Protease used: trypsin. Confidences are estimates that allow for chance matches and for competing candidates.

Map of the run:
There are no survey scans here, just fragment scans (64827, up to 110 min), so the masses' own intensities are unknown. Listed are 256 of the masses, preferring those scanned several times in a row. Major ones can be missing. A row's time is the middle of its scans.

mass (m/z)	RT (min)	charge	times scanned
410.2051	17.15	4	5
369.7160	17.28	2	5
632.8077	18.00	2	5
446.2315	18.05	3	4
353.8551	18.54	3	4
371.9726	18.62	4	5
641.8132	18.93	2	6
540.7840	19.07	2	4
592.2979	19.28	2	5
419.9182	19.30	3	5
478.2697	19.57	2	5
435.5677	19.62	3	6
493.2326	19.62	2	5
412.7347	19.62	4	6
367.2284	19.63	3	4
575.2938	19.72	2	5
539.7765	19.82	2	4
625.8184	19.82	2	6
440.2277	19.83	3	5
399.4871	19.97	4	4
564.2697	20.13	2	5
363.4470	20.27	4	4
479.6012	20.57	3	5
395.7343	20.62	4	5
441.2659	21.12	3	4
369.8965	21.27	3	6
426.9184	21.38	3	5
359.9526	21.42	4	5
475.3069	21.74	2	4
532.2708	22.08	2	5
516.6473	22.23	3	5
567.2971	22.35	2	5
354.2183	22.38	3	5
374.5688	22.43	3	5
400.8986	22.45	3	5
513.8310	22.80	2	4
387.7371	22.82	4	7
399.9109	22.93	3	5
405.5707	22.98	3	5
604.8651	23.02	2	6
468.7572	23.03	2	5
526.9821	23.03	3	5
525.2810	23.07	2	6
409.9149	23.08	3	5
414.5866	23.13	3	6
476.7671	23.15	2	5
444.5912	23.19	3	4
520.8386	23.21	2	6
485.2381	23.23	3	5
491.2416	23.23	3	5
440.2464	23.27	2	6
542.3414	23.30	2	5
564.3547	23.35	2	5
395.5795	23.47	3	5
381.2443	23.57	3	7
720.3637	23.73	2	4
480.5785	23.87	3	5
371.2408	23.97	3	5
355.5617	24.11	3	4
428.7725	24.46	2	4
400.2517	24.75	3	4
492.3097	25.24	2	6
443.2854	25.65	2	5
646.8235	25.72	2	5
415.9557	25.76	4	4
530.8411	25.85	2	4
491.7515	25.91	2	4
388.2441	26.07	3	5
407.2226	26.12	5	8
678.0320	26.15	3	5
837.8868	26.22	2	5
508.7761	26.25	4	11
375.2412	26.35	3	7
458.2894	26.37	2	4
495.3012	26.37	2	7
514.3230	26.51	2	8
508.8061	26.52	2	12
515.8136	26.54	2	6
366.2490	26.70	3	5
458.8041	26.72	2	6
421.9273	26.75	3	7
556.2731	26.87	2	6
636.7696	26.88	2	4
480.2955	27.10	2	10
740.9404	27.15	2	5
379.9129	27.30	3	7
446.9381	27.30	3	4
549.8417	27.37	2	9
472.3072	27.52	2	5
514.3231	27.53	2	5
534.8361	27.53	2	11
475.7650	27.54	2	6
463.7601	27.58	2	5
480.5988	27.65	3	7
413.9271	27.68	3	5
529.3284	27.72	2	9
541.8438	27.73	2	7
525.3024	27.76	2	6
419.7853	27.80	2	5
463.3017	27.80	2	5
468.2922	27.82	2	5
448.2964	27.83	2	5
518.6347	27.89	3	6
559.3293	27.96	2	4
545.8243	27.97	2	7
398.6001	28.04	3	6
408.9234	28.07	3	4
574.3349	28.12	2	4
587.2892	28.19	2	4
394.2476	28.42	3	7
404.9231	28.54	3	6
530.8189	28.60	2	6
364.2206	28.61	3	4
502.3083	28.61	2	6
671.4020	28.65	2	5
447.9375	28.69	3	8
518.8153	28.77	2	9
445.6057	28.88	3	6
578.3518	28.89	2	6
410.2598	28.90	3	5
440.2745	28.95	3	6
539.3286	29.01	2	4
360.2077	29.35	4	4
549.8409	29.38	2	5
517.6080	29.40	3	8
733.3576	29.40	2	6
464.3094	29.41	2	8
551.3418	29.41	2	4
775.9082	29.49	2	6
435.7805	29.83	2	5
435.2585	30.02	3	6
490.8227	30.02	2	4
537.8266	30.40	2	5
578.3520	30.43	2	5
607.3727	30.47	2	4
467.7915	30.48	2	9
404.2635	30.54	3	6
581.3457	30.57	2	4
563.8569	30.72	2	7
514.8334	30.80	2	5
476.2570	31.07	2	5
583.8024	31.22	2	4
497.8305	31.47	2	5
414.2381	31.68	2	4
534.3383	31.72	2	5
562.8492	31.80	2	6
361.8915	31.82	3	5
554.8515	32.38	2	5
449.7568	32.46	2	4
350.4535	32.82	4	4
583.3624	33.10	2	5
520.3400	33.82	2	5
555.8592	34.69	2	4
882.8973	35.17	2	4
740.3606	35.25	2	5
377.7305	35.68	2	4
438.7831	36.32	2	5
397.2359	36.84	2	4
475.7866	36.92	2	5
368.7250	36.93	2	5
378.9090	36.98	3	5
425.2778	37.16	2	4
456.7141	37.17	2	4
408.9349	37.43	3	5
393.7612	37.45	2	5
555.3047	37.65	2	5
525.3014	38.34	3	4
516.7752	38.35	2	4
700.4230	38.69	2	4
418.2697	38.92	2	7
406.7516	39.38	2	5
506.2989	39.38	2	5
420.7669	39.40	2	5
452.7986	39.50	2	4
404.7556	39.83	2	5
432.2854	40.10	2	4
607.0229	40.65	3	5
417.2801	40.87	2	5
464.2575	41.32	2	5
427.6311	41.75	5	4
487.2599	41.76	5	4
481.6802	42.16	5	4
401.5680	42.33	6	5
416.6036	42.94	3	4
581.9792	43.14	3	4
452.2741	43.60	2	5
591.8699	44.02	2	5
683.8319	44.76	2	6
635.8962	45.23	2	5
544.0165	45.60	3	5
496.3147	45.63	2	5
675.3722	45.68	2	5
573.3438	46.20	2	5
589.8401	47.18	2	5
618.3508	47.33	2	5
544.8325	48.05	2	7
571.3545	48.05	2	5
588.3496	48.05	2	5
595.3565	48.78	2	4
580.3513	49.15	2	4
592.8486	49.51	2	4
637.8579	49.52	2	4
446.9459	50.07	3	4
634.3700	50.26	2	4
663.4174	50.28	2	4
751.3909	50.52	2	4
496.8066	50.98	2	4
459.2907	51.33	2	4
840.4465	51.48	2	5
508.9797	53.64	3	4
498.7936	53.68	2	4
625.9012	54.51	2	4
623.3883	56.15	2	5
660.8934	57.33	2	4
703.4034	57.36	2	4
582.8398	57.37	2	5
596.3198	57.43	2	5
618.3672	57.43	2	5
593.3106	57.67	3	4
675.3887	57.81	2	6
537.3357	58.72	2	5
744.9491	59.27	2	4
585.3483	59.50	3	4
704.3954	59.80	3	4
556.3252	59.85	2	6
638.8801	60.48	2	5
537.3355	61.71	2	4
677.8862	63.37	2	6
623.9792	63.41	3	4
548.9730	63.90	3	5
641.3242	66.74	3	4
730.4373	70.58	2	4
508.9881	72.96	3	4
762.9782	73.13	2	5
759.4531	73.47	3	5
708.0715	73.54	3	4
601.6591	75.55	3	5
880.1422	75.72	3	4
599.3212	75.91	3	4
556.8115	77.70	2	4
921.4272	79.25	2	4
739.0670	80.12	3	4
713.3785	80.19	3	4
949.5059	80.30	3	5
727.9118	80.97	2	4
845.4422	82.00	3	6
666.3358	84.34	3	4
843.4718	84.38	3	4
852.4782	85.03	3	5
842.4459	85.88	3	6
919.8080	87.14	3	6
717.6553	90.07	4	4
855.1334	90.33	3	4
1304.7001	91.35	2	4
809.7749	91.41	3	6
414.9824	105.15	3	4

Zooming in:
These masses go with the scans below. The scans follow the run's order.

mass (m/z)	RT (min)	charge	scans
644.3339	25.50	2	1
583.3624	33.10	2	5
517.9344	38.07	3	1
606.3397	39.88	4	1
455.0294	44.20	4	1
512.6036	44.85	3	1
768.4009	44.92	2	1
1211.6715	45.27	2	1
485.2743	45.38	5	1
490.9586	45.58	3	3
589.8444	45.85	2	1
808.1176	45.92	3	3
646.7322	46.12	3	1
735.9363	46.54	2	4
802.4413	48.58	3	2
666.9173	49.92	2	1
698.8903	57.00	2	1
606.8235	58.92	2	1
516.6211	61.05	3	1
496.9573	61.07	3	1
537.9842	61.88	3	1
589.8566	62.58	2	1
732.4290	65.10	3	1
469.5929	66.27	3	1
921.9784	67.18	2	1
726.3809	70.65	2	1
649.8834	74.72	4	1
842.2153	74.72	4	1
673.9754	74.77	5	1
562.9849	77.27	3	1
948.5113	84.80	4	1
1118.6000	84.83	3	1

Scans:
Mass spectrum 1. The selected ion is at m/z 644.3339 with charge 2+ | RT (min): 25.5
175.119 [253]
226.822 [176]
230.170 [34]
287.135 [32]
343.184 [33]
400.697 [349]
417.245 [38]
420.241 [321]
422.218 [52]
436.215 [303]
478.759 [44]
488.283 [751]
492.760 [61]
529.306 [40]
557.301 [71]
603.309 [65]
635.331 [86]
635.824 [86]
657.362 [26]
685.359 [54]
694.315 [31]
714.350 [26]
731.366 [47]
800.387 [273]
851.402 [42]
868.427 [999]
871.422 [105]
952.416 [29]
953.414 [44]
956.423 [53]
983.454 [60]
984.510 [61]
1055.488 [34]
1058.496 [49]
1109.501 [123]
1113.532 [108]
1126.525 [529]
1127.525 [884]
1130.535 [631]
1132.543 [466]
Best candidate: [TMTpro]-DHQDALER
Est. probability: 99%
Peaks accounted for: 868.427 y7, 488.283 y4, 400.697 b4^2, 420.241 b1, 436.215 b5^2, 800.387 b4, 175.119 y1, 871.422 b5, 635.824 precursor-NH3^2, 635.331 precursor-H2O^2, 557.301 b2, 603.309 y5, 492.760 b6^2, 984.510 b6, 685.359 b3, 731.366 y6, 851.402 y7-NH3, 529.306 a2, 417.245 y3, 287.135 y2-NH3, 657.362 a3

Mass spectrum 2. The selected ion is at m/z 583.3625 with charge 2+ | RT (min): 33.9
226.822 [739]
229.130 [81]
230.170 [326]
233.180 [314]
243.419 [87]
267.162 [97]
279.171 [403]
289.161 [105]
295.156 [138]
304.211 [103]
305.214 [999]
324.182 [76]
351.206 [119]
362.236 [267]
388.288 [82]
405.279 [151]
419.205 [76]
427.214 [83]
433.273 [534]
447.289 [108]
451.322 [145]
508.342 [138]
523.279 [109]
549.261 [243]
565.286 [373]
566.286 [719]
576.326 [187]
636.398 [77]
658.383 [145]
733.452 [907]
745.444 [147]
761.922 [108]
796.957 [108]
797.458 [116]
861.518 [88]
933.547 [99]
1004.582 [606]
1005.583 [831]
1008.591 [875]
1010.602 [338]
Best candidate: [TMTpro]-AGAGPGK[TMTpro]
Est. probability: 65%
Alternative assignments: [TMTpro]-GAAGPGK[TMTpro] (20%); something unlisted (15%)
The peaks leave doubt about the order of one residue pair.
Peaks accounted for (best match): 305.214 cleaved tag, 733.452 y5, 433.273 b2, 405.279 a2, 451.322 y1, 658.383 b5, 508.342 y2

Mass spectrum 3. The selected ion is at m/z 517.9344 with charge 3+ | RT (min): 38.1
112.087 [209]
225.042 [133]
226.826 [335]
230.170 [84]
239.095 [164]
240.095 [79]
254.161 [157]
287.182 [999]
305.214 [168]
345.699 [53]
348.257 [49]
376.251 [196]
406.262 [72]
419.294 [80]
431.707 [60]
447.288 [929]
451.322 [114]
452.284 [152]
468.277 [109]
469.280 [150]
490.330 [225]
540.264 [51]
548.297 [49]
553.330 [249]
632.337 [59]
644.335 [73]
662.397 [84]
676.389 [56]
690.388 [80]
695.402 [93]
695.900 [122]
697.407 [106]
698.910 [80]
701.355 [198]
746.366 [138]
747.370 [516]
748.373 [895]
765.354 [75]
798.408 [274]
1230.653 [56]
Best candidate: [TMTpro]-FTHPGTGEVM[Oxidation]R
Est. probability: 90%
Peaks accounted for: 798.408 y8-CH4SO, 553.330 b2, 112.087 imm. R-NH3, 701.355 y7-CH4SO, 305.214 cleaved tag, 452.284 b1, 662.397 a3, 690.388 b3, 765.354 y7, 644.335 y6-CH4SO, 431.707 y8^2, 1230.653 b9, 345.699 b3^2

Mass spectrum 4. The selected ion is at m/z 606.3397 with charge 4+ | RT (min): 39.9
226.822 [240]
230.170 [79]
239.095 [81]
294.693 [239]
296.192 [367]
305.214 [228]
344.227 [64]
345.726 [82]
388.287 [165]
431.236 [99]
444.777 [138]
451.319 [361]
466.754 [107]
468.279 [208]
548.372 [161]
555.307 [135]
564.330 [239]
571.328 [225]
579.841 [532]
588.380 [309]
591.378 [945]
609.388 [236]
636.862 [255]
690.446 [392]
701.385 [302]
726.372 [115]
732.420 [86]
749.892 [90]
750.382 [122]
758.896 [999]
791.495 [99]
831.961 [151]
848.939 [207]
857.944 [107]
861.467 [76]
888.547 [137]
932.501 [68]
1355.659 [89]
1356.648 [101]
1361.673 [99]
Best candidate: [TMTpro]-YSNGK[TMTpro]NEDPTVGTK[TMTpro]
Est. probability: 99%
Peaks accounted for: 758.896 b8^2, 591.378 y3-H2O, 579.841 b5^2, 690.446 y4-H2O, 296.192 y3-H2O^2, 451.319 y1, 701.385 b7^2, 636.862 b6^2, 609.388 y3, 305.214 cleaved tag, 571.328 b5-NH3^2, 468.279 b1, 848.939 b10-H2O^2, 444.777 y6-H2O^2, 888.547 y6-H2O, 555.307 b2, 750.382 b8-NH3^2, 726.372 b4, 857.944 b10^2, 791.495 y5-H2O, 749.892 b8-H2O^2, 345.726 y4-H2O^2

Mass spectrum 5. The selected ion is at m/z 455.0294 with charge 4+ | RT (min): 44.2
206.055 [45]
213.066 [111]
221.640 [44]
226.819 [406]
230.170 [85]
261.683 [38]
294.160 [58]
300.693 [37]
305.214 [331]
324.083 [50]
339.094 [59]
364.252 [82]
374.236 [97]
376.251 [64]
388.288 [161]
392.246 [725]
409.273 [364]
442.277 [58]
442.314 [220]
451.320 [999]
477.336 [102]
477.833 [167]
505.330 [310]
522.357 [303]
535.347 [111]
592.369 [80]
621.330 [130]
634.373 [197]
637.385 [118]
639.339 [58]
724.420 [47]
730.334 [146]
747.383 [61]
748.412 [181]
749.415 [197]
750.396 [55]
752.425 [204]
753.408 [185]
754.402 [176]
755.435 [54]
Best candidate: [TMTpro]-SLENDAK[TMTpro]K[TMTpro]
Est. probability: 99%
Peaks accounted for: 451.320 y1, 392.246 b1, 305.214 cleaved tag, 505.330 b2, 442.314 y2^2, 634.373 b3, 748.412 b4, 477.833 y3^2, 535.347 y4^2, 477.336 a2, 364.252 a1, 592.369 y5^2

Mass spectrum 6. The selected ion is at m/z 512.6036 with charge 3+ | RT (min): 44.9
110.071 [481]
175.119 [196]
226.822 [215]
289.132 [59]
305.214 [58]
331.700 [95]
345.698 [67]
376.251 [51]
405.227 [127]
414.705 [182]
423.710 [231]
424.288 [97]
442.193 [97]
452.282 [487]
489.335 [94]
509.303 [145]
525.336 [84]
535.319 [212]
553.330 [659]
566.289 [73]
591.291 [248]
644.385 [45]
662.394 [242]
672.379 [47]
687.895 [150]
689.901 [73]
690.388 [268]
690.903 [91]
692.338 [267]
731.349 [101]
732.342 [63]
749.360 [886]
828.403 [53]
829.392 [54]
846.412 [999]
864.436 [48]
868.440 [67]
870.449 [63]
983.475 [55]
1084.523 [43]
Against scan 3, this peptide measures about 15.99 Da lighter. The peaks in common include that scan's b1, b2, b3 and b3^2. Shifted by that mass, divided by the ion's charge: scan 3's y7 to 749.360, y8^2 to 423.710.
Best candidate: [TMTpro]-FTHPGTGEVMR
Est. probability: 99%
Peaks accounted for: 846.412 y8, 749.360 y7, 553.330 b2, 452.282 b1, 110.071 imm. H, 690.388 b3, 692.338 y6, 591.291 y5, 662.394 a3, 423.710 y8^2, 535.319 b2-H2O, 175.119 y1, 414.705 y8-H2O^2, 405.227 y3, 731.349 y7-H2O, 442.193 internal-PGTGE, 424.288 a1, 525.336 a2, 566.289 b8^2, 345.698 b3^2, 289.132 y2-NH3, 305.214 cleaved tag, 983.475 y9, 829.392 y8-NH3, 828.403 y8-H2O, 672.379 b3-H2O, 1084.523 y10

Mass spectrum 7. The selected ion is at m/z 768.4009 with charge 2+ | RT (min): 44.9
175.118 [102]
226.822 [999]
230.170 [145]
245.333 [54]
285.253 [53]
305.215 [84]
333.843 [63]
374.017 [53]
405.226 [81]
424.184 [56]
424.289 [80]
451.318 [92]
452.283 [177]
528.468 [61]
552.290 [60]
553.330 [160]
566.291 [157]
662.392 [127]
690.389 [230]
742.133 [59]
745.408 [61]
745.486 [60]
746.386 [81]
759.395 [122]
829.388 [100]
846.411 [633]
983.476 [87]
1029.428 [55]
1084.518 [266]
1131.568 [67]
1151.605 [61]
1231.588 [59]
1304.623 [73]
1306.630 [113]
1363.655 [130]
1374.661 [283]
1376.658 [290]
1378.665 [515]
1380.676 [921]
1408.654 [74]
The same neutral mass as scan 6, in a different charge state and at about the same time. Recurring here: scan 6's b2, b3, b8^2, y1, y3, y8, y9 and y10.
Best candidate: [TMTpro]-FTHPGTGEVMR
Est. probability: 99%
Peaks accounted for: 846.411 y8, 1084.518 y10, 690.389 b3, 452.283 b1, 553.330 b2, 566.291 b8^2, 662.392 a3, 759.395 precursor-H2O^2, 175.118 y1, 829.388 y8-NH3, 983.476 y9, 305.215 cleaved tag, 405.226 y3, 424.289 a1, 1131.568 b8

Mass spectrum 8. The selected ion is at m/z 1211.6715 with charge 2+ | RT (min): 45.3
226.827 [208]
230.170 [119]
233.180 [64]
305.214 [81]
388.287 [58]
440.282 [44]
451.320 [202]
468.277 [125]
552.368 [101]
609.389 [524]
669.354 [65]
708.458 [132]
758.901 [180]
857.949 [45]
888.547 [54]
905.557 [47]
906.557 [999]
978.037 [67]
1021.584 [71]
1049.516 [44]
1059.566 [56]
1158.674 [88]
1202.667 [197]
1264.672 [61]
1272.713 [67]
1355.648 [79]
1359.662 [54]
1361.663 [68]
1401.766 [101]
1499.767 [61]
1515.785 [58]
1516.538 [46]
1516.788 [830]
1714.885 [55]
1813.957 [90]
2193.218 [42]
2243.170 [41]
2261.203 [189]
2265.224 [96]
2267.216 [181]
The same neutral mass as scan 4, at another charge, but 5 min later. Shared peaks include that scan's b1, b8^2, b10^2, y1 and y3.
Best candidate: [TMTpro]-YSNGK[TMTpro]NEDPTVGTK[TMTpro]
Est. probability: 99%
Peaks accounted for: 906.557 y6, 1516.788 b8, 609.389 y3, 451.320 y1, 1202.667 precursor-H2O^2, 758.901 b8^2, 708.458 y4, 468.277 b1, 1401.766 b7, 552.368 y2, 1813.957 b11, 1158.674 b5, 305.214 cleaved tag, 1021.584 y7, 978.037 y13^2, 1272.713 b6, 669.354 b3, 1264.672 y9, 1499.767 b8-NH3, 1714.885 b10, 888.547 y6-H2O, 857.949 b10^2, 440.282 a1

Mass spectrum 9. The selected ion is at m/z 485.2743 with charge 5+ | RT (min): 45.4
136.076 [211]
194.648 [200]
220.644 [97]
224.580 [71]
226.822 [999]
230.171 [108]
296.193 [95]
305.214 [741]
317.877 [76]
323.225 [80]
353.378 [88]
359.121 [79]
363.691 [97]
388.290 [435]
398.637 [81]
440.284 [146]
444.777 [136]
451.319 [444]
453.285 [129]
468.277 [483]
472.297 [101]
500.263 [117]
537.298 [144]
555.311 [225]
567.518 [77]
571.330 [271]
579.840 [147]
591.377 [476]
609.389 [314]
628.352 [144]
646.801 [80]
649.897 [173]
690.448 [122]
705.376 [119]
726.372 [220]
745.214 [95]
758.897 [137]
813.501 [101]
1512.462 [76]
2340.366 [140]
Same neutral mass as scan 4, at another charge, but 6 min later. Recurring here: scan 4's b1, b2, b4, b5^2, b8^2, y1 and y3.
Best candidate: [TMTpro]-YSNGK[TMTpro]NEDPTVGTK[TMTpro]
Est. probability: 99%
Peaks accounted for: 305.214 cleaved tag, 468.277 b1, 591.377 y3-H2O, 451.319 y1, 609.389 y3, 571.330 b5-NH3^2, 555.311 b2, 726.372 b4, 136.076 imm. Y, 579.840 b5^2, 440.284 a1, 537.298 b2-H2O, 628.352 b6-NH3^2, 758.897 b8^2, 444.777 y6-H2O^2, 690.448 y4-H2O, 296.193 y3-H2O^2, 359.121 internal-NED

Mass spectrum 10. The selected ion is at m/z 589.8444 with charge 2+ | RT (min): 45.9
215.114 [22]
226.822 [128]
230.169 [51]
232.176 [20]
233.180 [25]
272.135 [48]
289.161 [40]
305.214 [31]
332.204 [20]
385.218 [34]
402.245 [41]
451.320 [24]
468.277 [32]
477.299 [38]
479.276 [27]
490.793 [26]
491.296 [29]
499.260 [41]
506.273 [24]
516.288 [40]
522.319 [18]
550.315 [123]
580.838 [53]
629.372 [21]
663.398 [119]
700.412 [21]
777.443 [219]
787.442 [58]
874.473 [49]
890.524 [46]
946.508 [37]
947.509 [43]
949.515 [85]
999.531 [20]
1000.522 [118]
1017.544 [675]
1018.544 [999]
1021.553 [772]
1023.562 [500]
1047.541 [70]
Best candidate: [TMTpro]-SSALNIGGR
Est. probability: 99%
Peaks accounted for: 777.443 b5, 550.315 b3, 663.398 b4, 787.442 y8, 580.838 precursor-H2O^2, 272.135 y3-NH3, 890.524 b6, 402.245 y4, 499.260 y5-NH3, 289.161 y3, 516.288 y5, 385.218 y4-NH3, 305.214 cleaved tag, 479.276 b2, 215.114 y2-NH3, 629.372 y6, 700.412 y7, 522.319 a3

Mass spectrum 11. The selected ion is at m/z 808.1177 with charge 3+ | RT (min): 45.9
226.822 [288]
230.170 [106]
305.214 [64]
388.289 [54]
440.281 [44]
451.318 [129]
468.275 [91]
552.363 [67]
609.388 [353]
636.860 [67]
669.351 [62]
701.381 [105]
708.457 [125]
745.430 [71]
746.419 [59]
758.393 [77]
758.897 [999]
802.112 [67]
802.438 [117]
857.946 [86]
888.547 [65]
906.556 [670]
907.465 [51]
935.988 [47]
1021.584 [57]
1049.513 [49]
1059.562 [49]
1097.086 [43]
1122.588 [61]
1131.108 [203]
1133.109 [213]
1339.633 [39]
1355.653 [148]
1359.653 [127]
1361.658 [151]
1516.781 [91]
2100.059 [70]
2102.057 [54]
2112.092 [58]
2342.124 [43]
Same neutral mass as scan 4, in a different charge state, but 6 min later. Recurring here: that scan's b1, b6^2, b7^2, b8^2, b10^2, y1 and y3.
Best candidate: [TMTpro]-YSNGK[TMTpro]NEDPTVGTK[TMTpro]
Est. probability: 99%
Peaks accounted for: 758.897 b8^2, 906.556 y6, 609.388 y3, 451.318 y1, 708.457 y4, 802.438 precursor-NH3^3, 701.381 b7^2, 1516.781 b8, 468.275 b1, 857.946 b10^2, 552.363 y2, 636.860 b6^2, 802.112 precursor-H2O^3, 888.547 y6-H2O, 305.214 cleaved tag, 669.351 b3, 1021.584 y7, 935.988 b12^2, 440.281 a1

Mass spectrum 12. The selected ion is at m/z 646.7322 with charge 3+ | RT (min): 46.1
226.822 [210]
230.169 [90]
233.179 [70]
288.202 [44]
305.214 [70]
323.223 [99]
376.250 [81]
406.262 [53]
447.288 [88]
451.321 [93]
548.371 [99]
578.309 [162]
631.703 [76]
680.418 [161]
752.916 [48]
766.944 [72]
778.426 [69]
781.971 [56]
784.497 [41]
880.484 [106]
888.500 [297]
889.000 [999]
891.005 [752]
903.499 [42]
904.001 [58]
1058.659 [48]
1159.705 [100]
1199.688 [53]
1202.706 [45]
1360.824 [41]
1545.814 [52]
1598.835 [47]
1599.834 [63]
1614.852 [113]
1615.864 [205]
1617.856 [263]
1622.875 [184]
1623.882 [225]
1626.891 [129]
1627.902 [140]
Best candidate: no reliable match

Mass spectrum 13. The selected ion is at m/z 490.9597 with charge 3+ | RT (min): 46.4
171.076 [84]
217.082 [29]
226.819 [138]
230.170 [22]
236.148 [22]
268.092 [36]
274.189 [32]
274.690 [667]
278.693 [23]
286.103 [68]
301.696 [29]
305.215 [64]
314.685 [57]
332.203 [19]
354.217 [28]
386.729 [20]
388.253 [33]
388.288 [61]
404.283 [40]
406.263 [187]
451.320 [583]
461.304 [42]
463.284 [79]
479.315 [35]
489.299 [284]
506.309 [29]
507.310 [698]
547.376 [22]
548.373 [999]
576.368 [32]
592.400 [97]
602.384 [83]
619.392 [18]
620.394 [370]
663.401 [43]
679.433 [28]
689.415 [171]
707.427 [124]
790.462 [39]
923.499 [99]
Best candidate: [TMTpro]-TTLSTDPK[TMTpro]
Est. probability: 99%
Peaks accounted for: 548.373 y2, 507.310 b2, 274.690 y2^2, 451.320 y1, 620.394 b3, 489.299 b2-H2O, 406.263 b1, 689.415 b4-H2O, 707.427 b4, 923.499 b6, 592.400 a3, 602.384 b3-H2O, 305.215 cleaved tag, 663.401 y3, 790.462 b5-H2O, 479.315 a2, 217.082 internal-TD, 679.433 a4, 332.203 y3^2

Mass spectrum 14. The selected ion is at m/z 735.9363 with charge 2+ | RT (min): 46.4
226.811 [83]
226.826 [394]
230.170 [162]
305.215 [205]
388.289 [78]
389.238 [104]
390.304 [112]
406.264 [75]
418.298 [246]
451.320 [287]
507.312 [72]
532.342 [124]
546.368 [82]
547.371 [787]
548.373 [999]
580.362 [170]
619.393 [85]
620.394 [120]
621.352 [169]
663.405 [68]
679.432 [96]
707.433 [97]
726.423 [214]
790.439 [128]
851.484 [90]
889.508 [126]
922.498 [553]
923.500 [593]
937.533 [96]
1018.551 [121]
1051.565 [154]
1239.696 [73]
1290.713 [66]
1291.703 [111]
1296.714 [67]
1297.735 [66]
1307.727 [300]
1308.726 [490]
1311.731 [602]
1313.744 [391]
Same neutral mass as scan 13, at another charge and at about the same time. Recurring here: that scan's b1, b2, b3, b4, b6, y1, y2 and y3.
Best candidate: [TMTpro]-TTLSTDPK[TMTpro]
Est. probability: 99%
Peaks accounted for: 548.373 y2, 923.500 b6, 451.320 y1, 305.215 cleaved tag, 620.394 b3, 707.433 b4, 679.432 a4, 851.484 y5, 406.264 b1, 507.312 b2, 663.405 y3

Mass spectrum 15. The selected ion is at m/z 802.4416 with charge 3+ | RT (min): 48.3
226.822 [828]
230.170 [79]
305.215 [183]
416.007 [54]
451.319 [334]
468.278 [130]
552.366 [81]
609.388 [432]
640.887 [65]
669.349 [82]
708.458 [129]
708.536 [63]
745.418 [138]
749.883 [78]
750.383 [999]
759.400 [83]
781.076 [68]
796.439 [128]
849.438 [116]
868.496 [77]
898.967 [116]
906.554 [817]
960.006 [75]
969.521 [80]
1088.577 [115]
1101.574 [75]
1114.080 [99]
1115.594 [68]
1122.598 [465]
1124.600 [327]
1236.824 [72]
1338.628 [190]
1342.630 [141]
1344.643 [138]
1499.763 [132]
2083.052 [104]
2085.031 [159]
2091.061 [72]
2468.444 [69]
Relative to scan 8, this peptide measures about 17.03 Da lighter. Recurring here: scan 8's b1, b3, y1, y2, y3, y4 and y6. Moved by the same mass, divided by the ion's charge: scan 8's b8 to 1499.763, b8^2 to 750.383, b10^2 to 849.438, y13^2 to 969.521.
Best candidate: [TMTpro]-YSNGK[TMTpro]N[Ammonia-loss]EDPTVGTK[TMTpro]
Est. probability: 60%
Alternative assignments: [TMTpro]-YSN[Ammonia-loss]GK[TMTpro]NEDPTVGTK[TMTpro] (5%); something unlisted (35%)
Same sequence; the site is what is uncertain.
Peaks accounted for (best match): 750.383 b8^2, 906.554 y6, 609.388 y3, 451.319 y1, 305.215 cleaved tag, 1499.763 b8, 468.278 b1, 708.458 y4, 796.439 precursor-H2O^3, 898.967 b11^2, 849.438 b10^2, 669.349 b3, 552.366 y2, 969.521 y13^2

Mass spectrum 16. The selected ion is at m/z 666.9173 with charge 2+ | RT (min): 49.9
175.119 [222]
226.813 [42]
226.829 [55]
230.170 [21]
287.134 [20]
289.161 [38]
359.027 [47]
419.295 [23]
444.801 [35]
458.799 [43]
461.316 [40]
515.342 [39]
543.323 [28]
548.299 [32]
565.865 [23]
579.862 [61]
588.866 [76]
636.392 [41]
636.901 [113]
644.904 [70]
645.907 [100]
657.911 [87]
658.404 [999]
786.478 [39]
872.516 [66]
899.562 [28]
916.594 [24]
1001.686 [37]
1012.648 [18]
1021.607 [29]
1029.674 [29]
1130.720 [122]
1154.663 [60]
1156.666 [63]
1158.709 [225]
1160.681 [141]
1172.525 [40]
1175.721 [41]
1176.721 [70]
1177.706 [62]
Best candidate: [TMTpro]-RLQTIIER
Est. probability: 85%
Alternative assignments: [TMTpro]-ITRQLIER (5%)
More than one peptide fits the precursor and some of the fragments.
Peaks accounted for (best match): 658.404 precursor-NH3^2, 1158.709 b7, 175.119 y1, 1130.720 a7, 657.911 precursor-H2O^2, 872.516 y7, 579.862 b7^2, 458.799 b5^2, 461.316 b1, 515.342 b6^2, 786.478 b4-NH3, 1001.686 a6, 1029.674 b6, 899.562 b5-NH3, 916.594 b5, 287.134 y2-NH3, 1012.648 b6-NH3

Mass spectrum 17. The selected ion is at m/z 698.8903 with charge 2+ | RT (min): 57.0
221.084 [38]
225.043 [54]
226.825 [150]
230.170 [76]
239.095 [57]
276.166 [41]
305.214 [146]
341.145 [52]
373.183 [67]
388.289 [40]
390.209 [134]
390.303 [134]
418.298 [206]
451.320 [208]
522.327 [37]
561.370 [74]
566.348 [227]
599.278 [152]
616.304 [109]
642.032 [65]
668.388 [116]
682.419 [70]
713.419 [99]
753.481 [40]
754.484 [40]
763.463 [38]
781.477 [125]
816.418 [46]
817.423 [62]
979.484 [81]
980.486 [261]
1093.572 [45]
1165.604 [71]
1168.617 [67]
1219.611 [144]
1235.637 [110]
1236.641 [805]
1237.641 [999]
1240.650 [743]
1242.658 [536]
Best candidate: [TMTpro]-IYSLPENTR
Est. probability: 99%
Peaks accounted for: 418.298 b1, 599.278 y5-NH3, 305.214 cleaved tag, 390.209 y3, 390.303 a1, 781.477 b4, 668.388 b3, 616.304 y5, 979.484 y8, 373.183 y3-NH3, 816.418 y7, 276.166 y2, 753.481 a4, 763.463 b4-H2O

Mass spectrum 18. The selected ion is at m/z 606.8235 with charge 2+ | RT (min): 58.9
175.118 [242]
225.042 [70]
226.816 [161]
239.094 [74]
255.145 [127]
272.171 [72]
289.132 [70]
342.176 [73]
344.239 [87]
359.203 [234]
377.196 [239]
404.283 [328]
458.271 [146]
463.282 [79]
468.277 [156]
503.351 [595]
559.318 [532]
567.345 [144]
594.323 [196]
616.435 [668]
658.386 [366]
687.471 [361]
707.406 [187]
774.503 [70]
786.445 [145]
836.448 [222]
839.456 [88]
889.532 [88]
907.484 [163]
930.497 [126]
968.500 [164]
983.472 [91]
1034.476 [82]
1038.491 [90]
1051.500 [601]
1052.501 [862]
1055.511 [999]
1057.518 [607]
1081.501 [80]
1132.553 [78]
Best candidate: [TMTpro]-SAMLEAMR
Est. probability: 90%
Peaks accounted for: 175.118 y1, 377.196 y3, 836.448 b5, 594.323 b3, 707.406 b4, 907.484 b6, 463.282 b2, 289.132 y2-NH3

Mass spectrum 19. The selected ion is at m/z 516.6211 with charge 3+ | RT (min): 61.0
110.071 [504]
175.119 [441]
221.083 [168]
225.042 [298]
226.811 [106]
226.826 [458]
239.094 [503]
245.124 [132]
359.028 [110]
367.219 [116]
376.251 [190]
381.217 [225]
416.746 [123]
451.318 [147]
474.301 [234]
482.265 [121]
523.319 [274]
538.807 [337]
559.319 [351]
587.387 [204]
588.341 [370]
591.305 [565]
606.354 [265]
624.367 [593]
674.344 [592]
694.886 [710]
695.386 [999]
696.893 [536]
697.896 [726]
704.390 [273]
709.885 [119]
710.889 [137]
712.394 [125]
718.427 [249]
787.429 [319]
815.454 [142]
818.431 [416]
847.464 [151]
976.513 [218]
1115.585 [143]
Best candidate: [TMTpro]-AFTHIDAALER
Est. probability: 99%
Peaks accounted for: 624.367 b3, 674.344 y6, 110.071 imm. H, 175.119 y1, 559.319 y5, 787.429 y7, 523.319 b2, 606.354 b3-H2O, 381.217 b4^2, 376.251 b1
Further peaks fit a co-eluting peptide: [TMTpro]-IREEMIVISR (3+, m/z 517.31): 474.301 y4, 587.387 y5, 718.427 y6, 847.464 y7, 976.513 y8

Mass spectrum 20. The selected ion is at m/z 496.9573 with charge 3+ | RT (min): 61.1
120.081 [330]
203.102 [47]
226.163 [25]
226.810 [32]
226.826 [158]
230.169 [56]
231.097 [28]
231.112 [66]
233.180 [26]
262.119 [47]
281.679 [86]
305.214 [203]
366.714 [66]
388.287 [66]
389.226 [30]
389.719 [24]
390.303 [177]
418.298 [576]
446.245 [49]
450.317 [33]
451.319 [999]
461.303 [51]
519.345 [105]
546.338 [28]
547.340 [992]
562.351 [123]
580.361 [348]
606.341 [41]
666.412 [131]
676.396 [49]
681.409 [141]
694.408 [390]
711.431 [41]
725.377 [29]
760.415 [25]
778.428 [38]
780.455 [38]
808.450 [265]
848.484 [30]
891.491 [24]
Best candidate: [TMTpro]-IEFNTEK[TMTpro]
Est. probability: 99%
Peaks accounted for: 451.319 y1, 547.340 b2, 418.298 b1, 694.408 b3, 580.361 y2, 120.081 imm. F, 808.450 b4, 305.214 cleaved tag, 390.303 a1, 681.409 y3, 666.412 a3, 562.351 y2-H2O, 519.345 a2, 281.679 y2-H2O^2, 676.396 b3-H2O, 262.119 internal-FN, 203.102 internal-TE-CO, 780.455 a4, 778.428 y4-NH3, 389.226 y4-H2O^2, 231.097 internal-TE, 226.163 y1^2, 389.719 y4-NH3^2, 891.491 b5-H2O

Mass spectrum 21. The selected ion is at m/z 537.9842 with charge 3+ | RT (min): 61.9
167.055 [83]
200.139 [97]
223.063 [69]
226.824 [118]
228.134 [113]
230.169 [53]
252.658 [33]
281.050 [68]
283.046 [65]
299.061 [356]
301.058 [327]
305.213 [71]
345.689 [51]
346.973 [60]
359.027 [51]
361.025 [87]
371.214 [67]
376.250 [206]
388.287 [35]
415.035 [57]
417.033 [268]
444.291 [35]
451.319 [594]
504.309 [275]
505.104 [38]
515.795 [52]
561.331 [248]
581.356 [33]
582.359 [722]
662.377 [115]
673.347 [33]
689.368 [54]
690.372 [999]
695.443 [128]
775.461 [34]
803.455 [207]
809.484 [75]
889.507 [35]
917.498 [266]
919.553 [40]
Best candidate: [TMTpro]-AQGEINIMK[TMTpro]
Est. probability: 99%
Peaks accounted for: 690.372 b4, 582.359 y2, 451.319 y1, 504.309 b2, 917.498 b6, 561.331 b3, 803.455 b5, 376.250 b1, 695.443 y3, 662.377 a4, 228.134 internal-IN, 200.139 internal-IN-CO, 809.484 y4, 305.213 cleaved tag, 889.507 a6, 775.461 a5, 673.347 b4-NH3

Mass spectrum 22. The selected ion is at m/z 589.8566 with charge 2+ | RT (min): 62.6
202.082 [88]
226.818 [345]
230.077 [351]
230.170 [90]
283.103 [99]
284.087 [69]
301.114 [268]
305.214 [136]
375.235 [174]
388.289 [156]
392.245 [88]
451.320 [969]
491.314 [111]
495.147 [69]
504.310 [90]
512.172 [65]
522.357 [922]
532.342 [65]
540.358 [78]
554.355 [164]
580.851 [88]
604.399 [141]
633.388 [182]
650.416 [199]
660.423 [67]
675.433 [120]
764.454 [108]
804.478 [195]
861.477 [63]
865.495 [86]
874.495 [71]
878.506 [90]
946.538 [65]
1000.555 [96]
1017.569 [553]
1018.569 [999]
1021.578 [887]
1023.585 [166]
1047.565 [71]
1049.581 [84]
Best candidate: [TMTpro]-SVIAELSR
Est. probability: 90%
Peaks accounted for: 804.478 b5, 375.235 y3, 604.399 b3, 305.214 cleaved tag, 675.433 b4, 491.314 b2, 392.245 b1, 580.851 precursor-H2O^2

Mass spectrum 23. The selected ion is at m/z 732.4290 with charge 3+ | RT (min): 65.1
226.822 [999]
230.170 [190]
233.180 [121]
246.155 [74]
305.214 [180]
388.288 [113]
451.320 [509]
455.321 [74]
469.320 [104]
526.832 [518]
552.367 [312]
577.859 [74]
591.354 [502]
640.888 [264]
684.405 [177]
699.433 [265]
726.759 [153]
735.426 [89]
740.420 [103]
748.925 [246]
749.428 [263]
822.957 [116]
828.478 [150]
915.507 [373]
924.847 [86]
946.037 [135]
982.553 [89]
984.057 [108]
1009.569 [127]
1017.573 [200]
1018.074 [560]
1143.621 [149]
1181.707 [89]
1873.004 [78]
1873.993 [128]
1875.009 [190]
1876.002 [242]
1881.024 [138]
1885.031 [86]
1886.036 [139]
Best candidate: [TMTpro]-K[TMTpro]SLDEVSEFTK[TMTpro]
Est. probability: 99%
Peaks accounted for: 526.832 b4^2, 451.320 y1, 591.354 b5^2, 915.507 y5, 552.367 y2, 699.433 y3, 640.888 b6^2, 749.428 b8^2 M+1, 748.925 b8^2, 305.214 cleaved tag, 684.405 b7^2, 726.759 precursor-NH3^3, 828.478 y4, 1143.621 y7, 469.320 b3^2, 1181.707 b5

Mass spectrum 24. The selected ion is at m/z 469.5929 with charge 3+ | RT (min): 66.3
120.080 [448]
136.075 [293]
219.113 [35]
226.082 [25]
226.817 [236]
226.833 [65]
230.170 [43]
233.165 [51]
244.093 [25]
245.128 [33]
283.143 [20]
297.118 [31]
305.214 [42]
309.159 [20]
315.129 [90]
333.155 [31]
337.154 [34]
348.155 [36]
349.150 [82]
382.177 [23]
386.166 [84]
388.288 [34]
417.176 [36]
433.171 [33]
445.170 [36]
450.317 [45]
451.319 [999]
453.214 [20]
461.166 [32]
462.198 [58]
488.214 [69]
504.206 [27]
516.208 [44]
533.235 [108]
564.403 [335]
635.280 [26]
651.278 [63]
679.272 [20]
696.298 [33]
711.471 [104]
Best candidate: FAENAYFIK[TMTpro]
Est. probability: 99%
Peaks accounted for: 451.319 y1, 120.080 imm. F, 564.403 y2, 136.075 imm. Y, 533.235 b5, 711.471 y3, 315.129 internal-AEN, 386.166 internal-AENA, 349.150 internal-NAY, 462.198 b4, 516.208 b5-NH3, 305.214 cleaved tag, 445.170 b4-NH3, 348.155 b3, 219.113 b2, 696.298 b6, 297.118 internal-AEN-H2O, 244.093 internal-EN, 226.082 internal-EN-H2O, 382.177 internal-AYF, 679.272 b6-NH3

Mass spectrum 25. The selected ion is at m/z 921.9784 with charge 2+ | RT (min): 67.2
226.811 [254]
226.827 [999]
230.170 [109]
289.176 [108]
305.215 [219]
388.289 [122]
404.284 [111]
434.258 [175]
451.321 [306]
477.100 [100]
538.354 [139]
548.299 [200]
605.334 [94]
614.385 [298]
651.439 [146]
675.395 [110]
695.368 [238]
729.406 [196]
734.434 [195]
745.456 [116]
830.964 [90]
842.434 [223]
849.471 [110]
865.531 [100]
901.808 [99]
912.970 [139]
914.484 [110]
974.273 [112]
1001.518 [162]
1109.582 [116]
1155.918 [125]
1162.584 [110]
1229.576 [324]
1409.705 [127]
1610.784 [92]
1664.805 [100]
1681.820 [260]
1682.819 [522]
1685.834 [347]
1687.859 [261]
Best candidate: [TMTpro]-ENFFSGQDYK[TMTpro]
Est. probability: 99%
Peaks accounted for: 1229.576 b8, 451.321 y1, 614.385 y2, 695.368 b3, 842.434 b4, 305.215 cleaved tag, 548.299 b2, 729.406 y3, 434.258 b1, 1001.518 y6, 912.970 precursor-H2O^2, 1409.705 y9, 914.484 y5

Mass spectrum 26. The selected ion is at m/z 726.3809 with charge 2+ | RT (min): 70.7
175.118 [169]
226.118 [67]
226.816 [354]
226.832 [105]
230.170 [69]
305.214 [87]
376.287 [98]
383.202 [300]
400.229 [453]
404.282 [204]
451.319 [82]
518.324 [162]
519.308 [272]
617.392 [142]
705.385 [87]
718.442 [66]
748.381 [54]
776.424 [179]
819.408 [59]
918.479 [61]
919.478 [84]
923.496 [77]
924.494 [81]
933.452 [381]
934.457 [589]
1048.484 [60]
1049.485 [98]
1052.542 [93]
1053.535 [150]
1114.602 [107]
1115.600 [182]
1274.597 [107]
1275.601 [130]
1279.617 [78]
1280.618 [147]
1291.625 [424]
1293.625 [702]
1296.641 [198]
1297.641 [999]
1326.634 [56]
Best candidate: [TMTpro]-VDWAFEPQR
Est. probability: 99%
Peaks accounted for: 400.229 y3, 933.452 y7, 383.202 y3-NH3, 519.308 b2, 404.282 b1, 776.424 b4, 175.118 y1, 376.287 a1, 1052.542 b6, 305.214 cleaved tag, 705.385 b3, 924.494 b5 M+1, 923.496 b5, 1048.484 y8

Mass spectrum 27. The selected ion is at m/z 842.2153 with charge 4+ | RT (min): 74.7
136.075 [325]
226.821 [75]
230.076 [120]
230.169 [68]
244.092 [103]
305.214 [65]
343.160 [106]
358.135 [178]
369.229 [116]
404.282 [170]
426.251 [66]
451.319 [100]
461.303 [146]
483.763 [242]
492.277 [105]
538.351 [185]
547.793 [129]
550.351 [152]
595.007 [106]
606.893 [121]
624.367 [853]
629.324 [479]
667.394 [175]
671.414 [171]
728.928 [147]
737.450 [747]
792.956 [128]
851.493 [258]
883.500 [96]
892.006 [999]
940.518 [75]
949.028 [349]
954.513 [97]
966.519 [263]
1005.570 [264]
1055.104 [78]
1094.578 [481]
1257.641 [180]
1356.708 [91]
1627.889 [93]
Best candidate: [TMTpro]-VGYINDQYVLNPTQDELK[TMTpro]ESK[TMTpro]
Est. probability: 99%
Peaks accounted for: 892.006 y10^2, 624.367 b3, 737.450 b4, 1094.578 b7, 949.028 y11^2, 136.075 imm. Y, 1005.570 y12^2, 966.519 b6, 851.493 b5, 538.351 y2, 1257.641 b8, 358.135 internal-NDQ, 667.394 y3, 671.414 y6^2, 404.282 b1, 550.351 y4^2, 728.928 y7^2, 461.303 b2, 792.956 y8^2, 606.893 y5^2, 230.076 internal-ND, 343.160 internal-IND, 595.007 y10^3, 244.092 internal-DQ, 451.319 y1, 883.500 y10-NH3^2, 1356.708 b9, 1055.104 y13^2, 940.518 y11-NH3^2, 305.214 cleaved tag

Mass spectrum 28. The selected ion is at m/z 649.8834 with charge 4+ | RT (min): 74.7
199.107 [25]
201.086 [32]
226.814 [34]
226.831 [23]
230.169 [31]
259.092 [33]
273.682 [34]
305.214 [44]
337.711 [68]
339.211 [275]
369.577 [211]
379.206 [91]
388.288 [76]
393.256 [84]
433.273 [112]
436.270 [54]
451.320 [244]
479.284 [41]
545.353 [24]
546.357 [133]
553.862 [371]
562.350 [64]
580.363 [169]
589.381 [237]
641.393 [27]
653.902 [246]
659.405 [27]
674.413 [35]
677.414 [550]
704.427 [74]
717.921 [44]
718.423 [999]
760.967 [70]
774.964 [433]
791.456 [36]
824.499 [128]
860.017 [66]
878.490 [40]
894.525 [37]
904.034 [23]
Best candidate: [TMTpro]-GAIQK[TMTpro]AEEIVASNPEK[TMTpro]
Est. probability: 99%
Peaks accounted for: 718.423 b8^2, 677.414 y3, 774.964 b9^2, 553.862 b5^2, 339.211 y3^2, 653.902 b7^2, 451.320 y1, 589.381 b6^2, 580.363 y2, 546.357 b3, 824.499 b10^2, 433.273 b2, 860.017 b11^2, 562.350 y2-H2O, 305.214 cleaved tag, 878.490 y5, 894.525 b12-H2O^2, 791.456 y4, 674.413 b4, 259.092 internal-EE, 201.086 internal-AE, 659.405 y3-H2O, 545.353 b5-NH3^2

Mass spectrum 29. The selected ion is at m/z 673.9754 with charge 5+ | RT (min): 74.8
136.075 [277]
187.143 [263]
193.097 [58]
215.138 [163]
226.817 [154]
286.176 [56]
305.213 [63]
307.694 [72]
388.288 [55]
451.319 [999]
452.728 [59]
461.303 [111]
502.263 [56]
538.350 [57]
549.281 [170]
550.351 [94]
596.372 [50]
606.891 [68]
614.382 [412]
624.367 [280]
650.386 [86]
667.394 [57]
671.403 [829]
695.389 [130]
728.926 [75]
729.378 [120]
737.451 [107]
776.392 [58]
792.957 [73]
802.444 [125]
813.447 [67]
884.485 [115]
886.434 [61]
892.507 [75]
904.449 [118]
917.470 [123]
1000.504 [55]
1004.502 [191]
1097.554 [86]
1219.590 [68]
Same neutral mass as scan 27, in a different charge state and at about the same time. The peaks in common include scan 27's b4, y1, y2, y3, y4^2, y5^2, y7^2 and y8^2.
Best candidate: [TMTpro]-VGYINDQYVLNPTQDELK[TMTpro]ESK[TMTpro]
Est. probability: 99%
Peaks accounted for: 451.319 y1, 624.367 b3, 136.075 imm. Y, 461.303 b2, 737.451 b4, 550.351 y4^2, 728.926 y7^2, 792.957 y8^2, 606.891 y5^2, 305.213 cleaved tag, 538.350 y2, 667.394 y3, 596.372 a3

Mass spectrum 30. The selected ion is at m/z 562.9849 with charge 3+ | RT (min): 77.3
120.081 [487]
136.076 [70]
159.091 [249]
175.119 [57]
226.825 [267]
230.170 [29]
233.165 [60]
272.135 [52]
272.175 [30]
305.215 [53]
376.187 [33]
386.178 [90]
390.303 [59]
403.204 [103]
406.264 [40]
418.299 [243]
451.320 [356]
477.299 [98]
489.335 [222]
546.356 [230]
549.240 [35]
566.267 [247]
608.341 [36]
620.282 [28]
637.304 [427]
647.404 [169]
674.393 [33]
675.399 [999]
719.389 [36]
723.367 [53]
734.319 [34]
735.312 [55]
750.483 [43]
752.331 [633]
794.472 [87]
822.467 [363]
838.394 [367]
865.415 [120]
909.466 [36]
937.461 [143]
Best candidate: [TMTpro]-TAMDDVWLK[TMTpro]
Est. probability: 99%
Peaks accounted for: 838.394 b5, 451.320 y1, 159.091 imm. W, 937.461 b6, 477.299 b2, 305.215 cleaved tag, 723.367 b4, 750.483 y3, 406.264 b1, 909.466 a6, 608.341 b3
Further peaks fit a co-eluting peptide: [TMTpro]-LAGEFLDAYNNR (3+, m/z 562.96): 175.119 y1, 403.204 y3, 489.335 b2, 546.356 b3, 566.267 y4, 637.304 y5, 675.399 b4, 752.331 y6, 822.467 b5, 865.415 y7

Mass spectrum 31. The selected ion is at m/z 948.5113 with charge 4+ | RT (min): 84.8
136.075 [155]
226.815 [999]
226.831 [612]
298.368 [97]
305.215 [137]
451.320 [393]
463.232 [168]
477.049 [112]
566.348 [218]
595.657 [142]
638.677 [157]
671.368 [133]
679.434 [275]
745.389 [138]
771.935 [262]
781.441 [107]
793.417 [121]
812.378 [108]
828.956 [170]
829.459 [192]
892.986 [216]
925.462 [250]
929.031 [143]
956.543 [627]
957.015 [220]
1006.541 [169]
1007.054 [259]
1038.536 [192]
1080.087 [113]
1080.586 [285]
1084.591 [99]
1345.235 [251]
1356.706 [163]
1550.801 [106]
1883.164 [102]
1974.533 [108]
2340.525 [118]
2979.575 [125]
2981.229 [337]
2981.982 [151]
Best candidate: [TMTpro]-LDTFEAEK[TMTpro]NQQVFYIGTNQPEVLTEIR
Est. probability: 90%
Peaks accounted for: 956.543 y8, 1080.586 b13^2 M+1, 771.935 b8^2, 957.015 b11^2, 892.986 b10^2, 829.459 b9^2 M+1, 828.956 b9^2, 1006.541 b12^2, 1356.706 y12, 136.075 imm. Y, 305.215 cleaved tag, 1080.087 b13^2, 781.441 b4, 1084.591 y9

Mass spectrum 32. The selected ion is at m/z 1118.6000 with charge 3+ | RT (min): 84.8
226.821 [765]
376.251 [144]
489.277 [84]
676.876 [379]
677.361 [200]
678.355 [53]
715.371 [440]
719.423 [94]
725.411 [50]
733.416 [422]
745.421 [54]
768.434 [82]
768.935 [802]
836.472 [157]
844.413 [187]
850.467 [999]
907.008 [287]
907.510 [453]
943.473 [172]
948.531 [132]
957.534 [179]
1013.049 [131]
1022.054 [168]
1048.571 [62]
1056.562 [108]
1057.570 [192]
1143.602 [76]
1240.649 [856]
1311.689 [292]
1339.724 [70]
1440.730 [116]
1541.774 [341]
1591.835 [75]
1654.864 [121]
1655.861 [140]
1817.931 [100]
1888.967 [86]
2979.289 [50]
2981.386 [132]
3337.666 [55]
Best candidate: [TMTpro]-AWDK[TMTpro]NELAYITEAPSLVEPENVTR
Est. probability: 99%
Peaks accounted for: 850.467 b9^2, 1240.649 y11, 768.935 b8^2, 907.510 b10^2 M+1, 715.371 y6, 733.416 b7^2, 676.876 b6^2, 1541.774 y14, 1311.689 y12, 907.008 b10^2, 677.361 b3, 1057.570 b13^2, 844.413 y7, 957.534 b11^2, 1022.054 b12^2, 376.251 b1, 1655.861 y15 M+1, 948.531 b11-H2O^2, 1013.049 b12-H2O^2, 1654.864 y15, 1440.730 y13, 1056.562 y9, 1817.931 y16, 1888.967 y17, 489.277 y4, 1143.602 y10, 1048.571 b13-H2O^2

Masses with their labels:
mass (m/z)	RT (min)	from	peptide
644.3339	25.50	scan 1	[TMTpro]-DHQDALER
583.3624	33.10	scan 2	[TMTpro]-AGAGPGK[TMTpro] (uncertain)
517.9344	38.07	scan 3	[TMTpro]-FTHPGTGEVM[Oxidation]R
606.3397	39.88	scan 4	[TMTpro]-YSNGK[TMTpro]NEDPTVGTK[TMTpro]
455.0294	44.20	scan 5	[TMTpro]-SLENDAK[TMTpro]K[TMTpro]
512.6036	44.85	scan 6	[TMTpro]-FTHPGTGEVMR
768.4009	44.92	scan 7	[TMTpro]-FTHPGTGEVMR
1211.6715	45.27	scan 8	[TMTpro]-YSNGK[TMTpro]NEDPTVGTK[TMTpro]
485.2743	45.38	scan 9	[TMTpro]-YSNGK[TMTpro]NEDPTVGTK[TMTpro]
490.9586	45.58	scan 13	[TMTpro]-TTLSTDPK[TMTpro]
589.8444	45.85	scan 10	[TMTpro]-SSALNIGGR
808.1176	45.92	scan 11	[TMTpro]-YSNGK[TMTpro]NEDPTVGTK[TMTpro]
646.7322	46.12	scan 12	unlabelled
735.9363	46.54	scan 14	[TMTpro]-TTLSTDPK[TMTpro]
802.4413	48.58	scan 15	[TMTpro]-YSNGK[TMTpro]N[Ammonia-loss]EDPTVGTK[TMTpro] (uncertain)
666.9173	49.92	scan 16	[TMTpro]-RLQTIIER
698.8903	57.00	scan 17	[TMTpro]-IYSLPENTR
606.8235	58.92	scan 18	[TMTpro]-SAMLEAMR
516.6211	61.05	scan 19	[TMTpro]-AFTHIDAALER
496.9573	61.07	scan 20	[TMTpro]-IEFNTEK[TMTpro]
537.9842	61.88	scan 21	[TMTpro]-AQGEINIMK[TMTpro]
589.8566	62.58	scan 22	[TMTpro]-SVIAELSR
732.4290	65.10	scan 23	[TMTpro]-K[TMTpro]SLDEVSEFTK[TMTpro]
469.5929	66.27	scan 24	FAENAYFIK[TMTpro]
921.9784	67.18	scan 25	[TMTpro]-ENFFSGQDYK[TMTpro]
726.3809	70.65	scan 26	[TMTpro]-VDWAFEPQR
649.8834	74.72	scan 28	[TMTpro]-GAIQK[TMTpro]AEEIVASNPEK[TMTpro]
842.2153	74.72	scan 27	[TMTpro]-VGYINDQYVLNPTQDELK[TMTpro]ESK[TMTpro]
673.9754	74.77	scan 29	[TMTpro]-VGYINDQYVLNPTQDELK[TMTpro]ESK[TMTpro]
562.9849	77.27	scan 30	[TMTpro]-TAMDDVWLK[TMTpro]
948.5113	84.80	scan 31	[TMTpro]-LDTFEAEK[TMTpro]NQQVFYIGTNQPEVLTEIR
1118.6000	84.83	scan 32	[TMTpro]-AWDK[TMTpro]NELAYITEAPSLVEPENVTR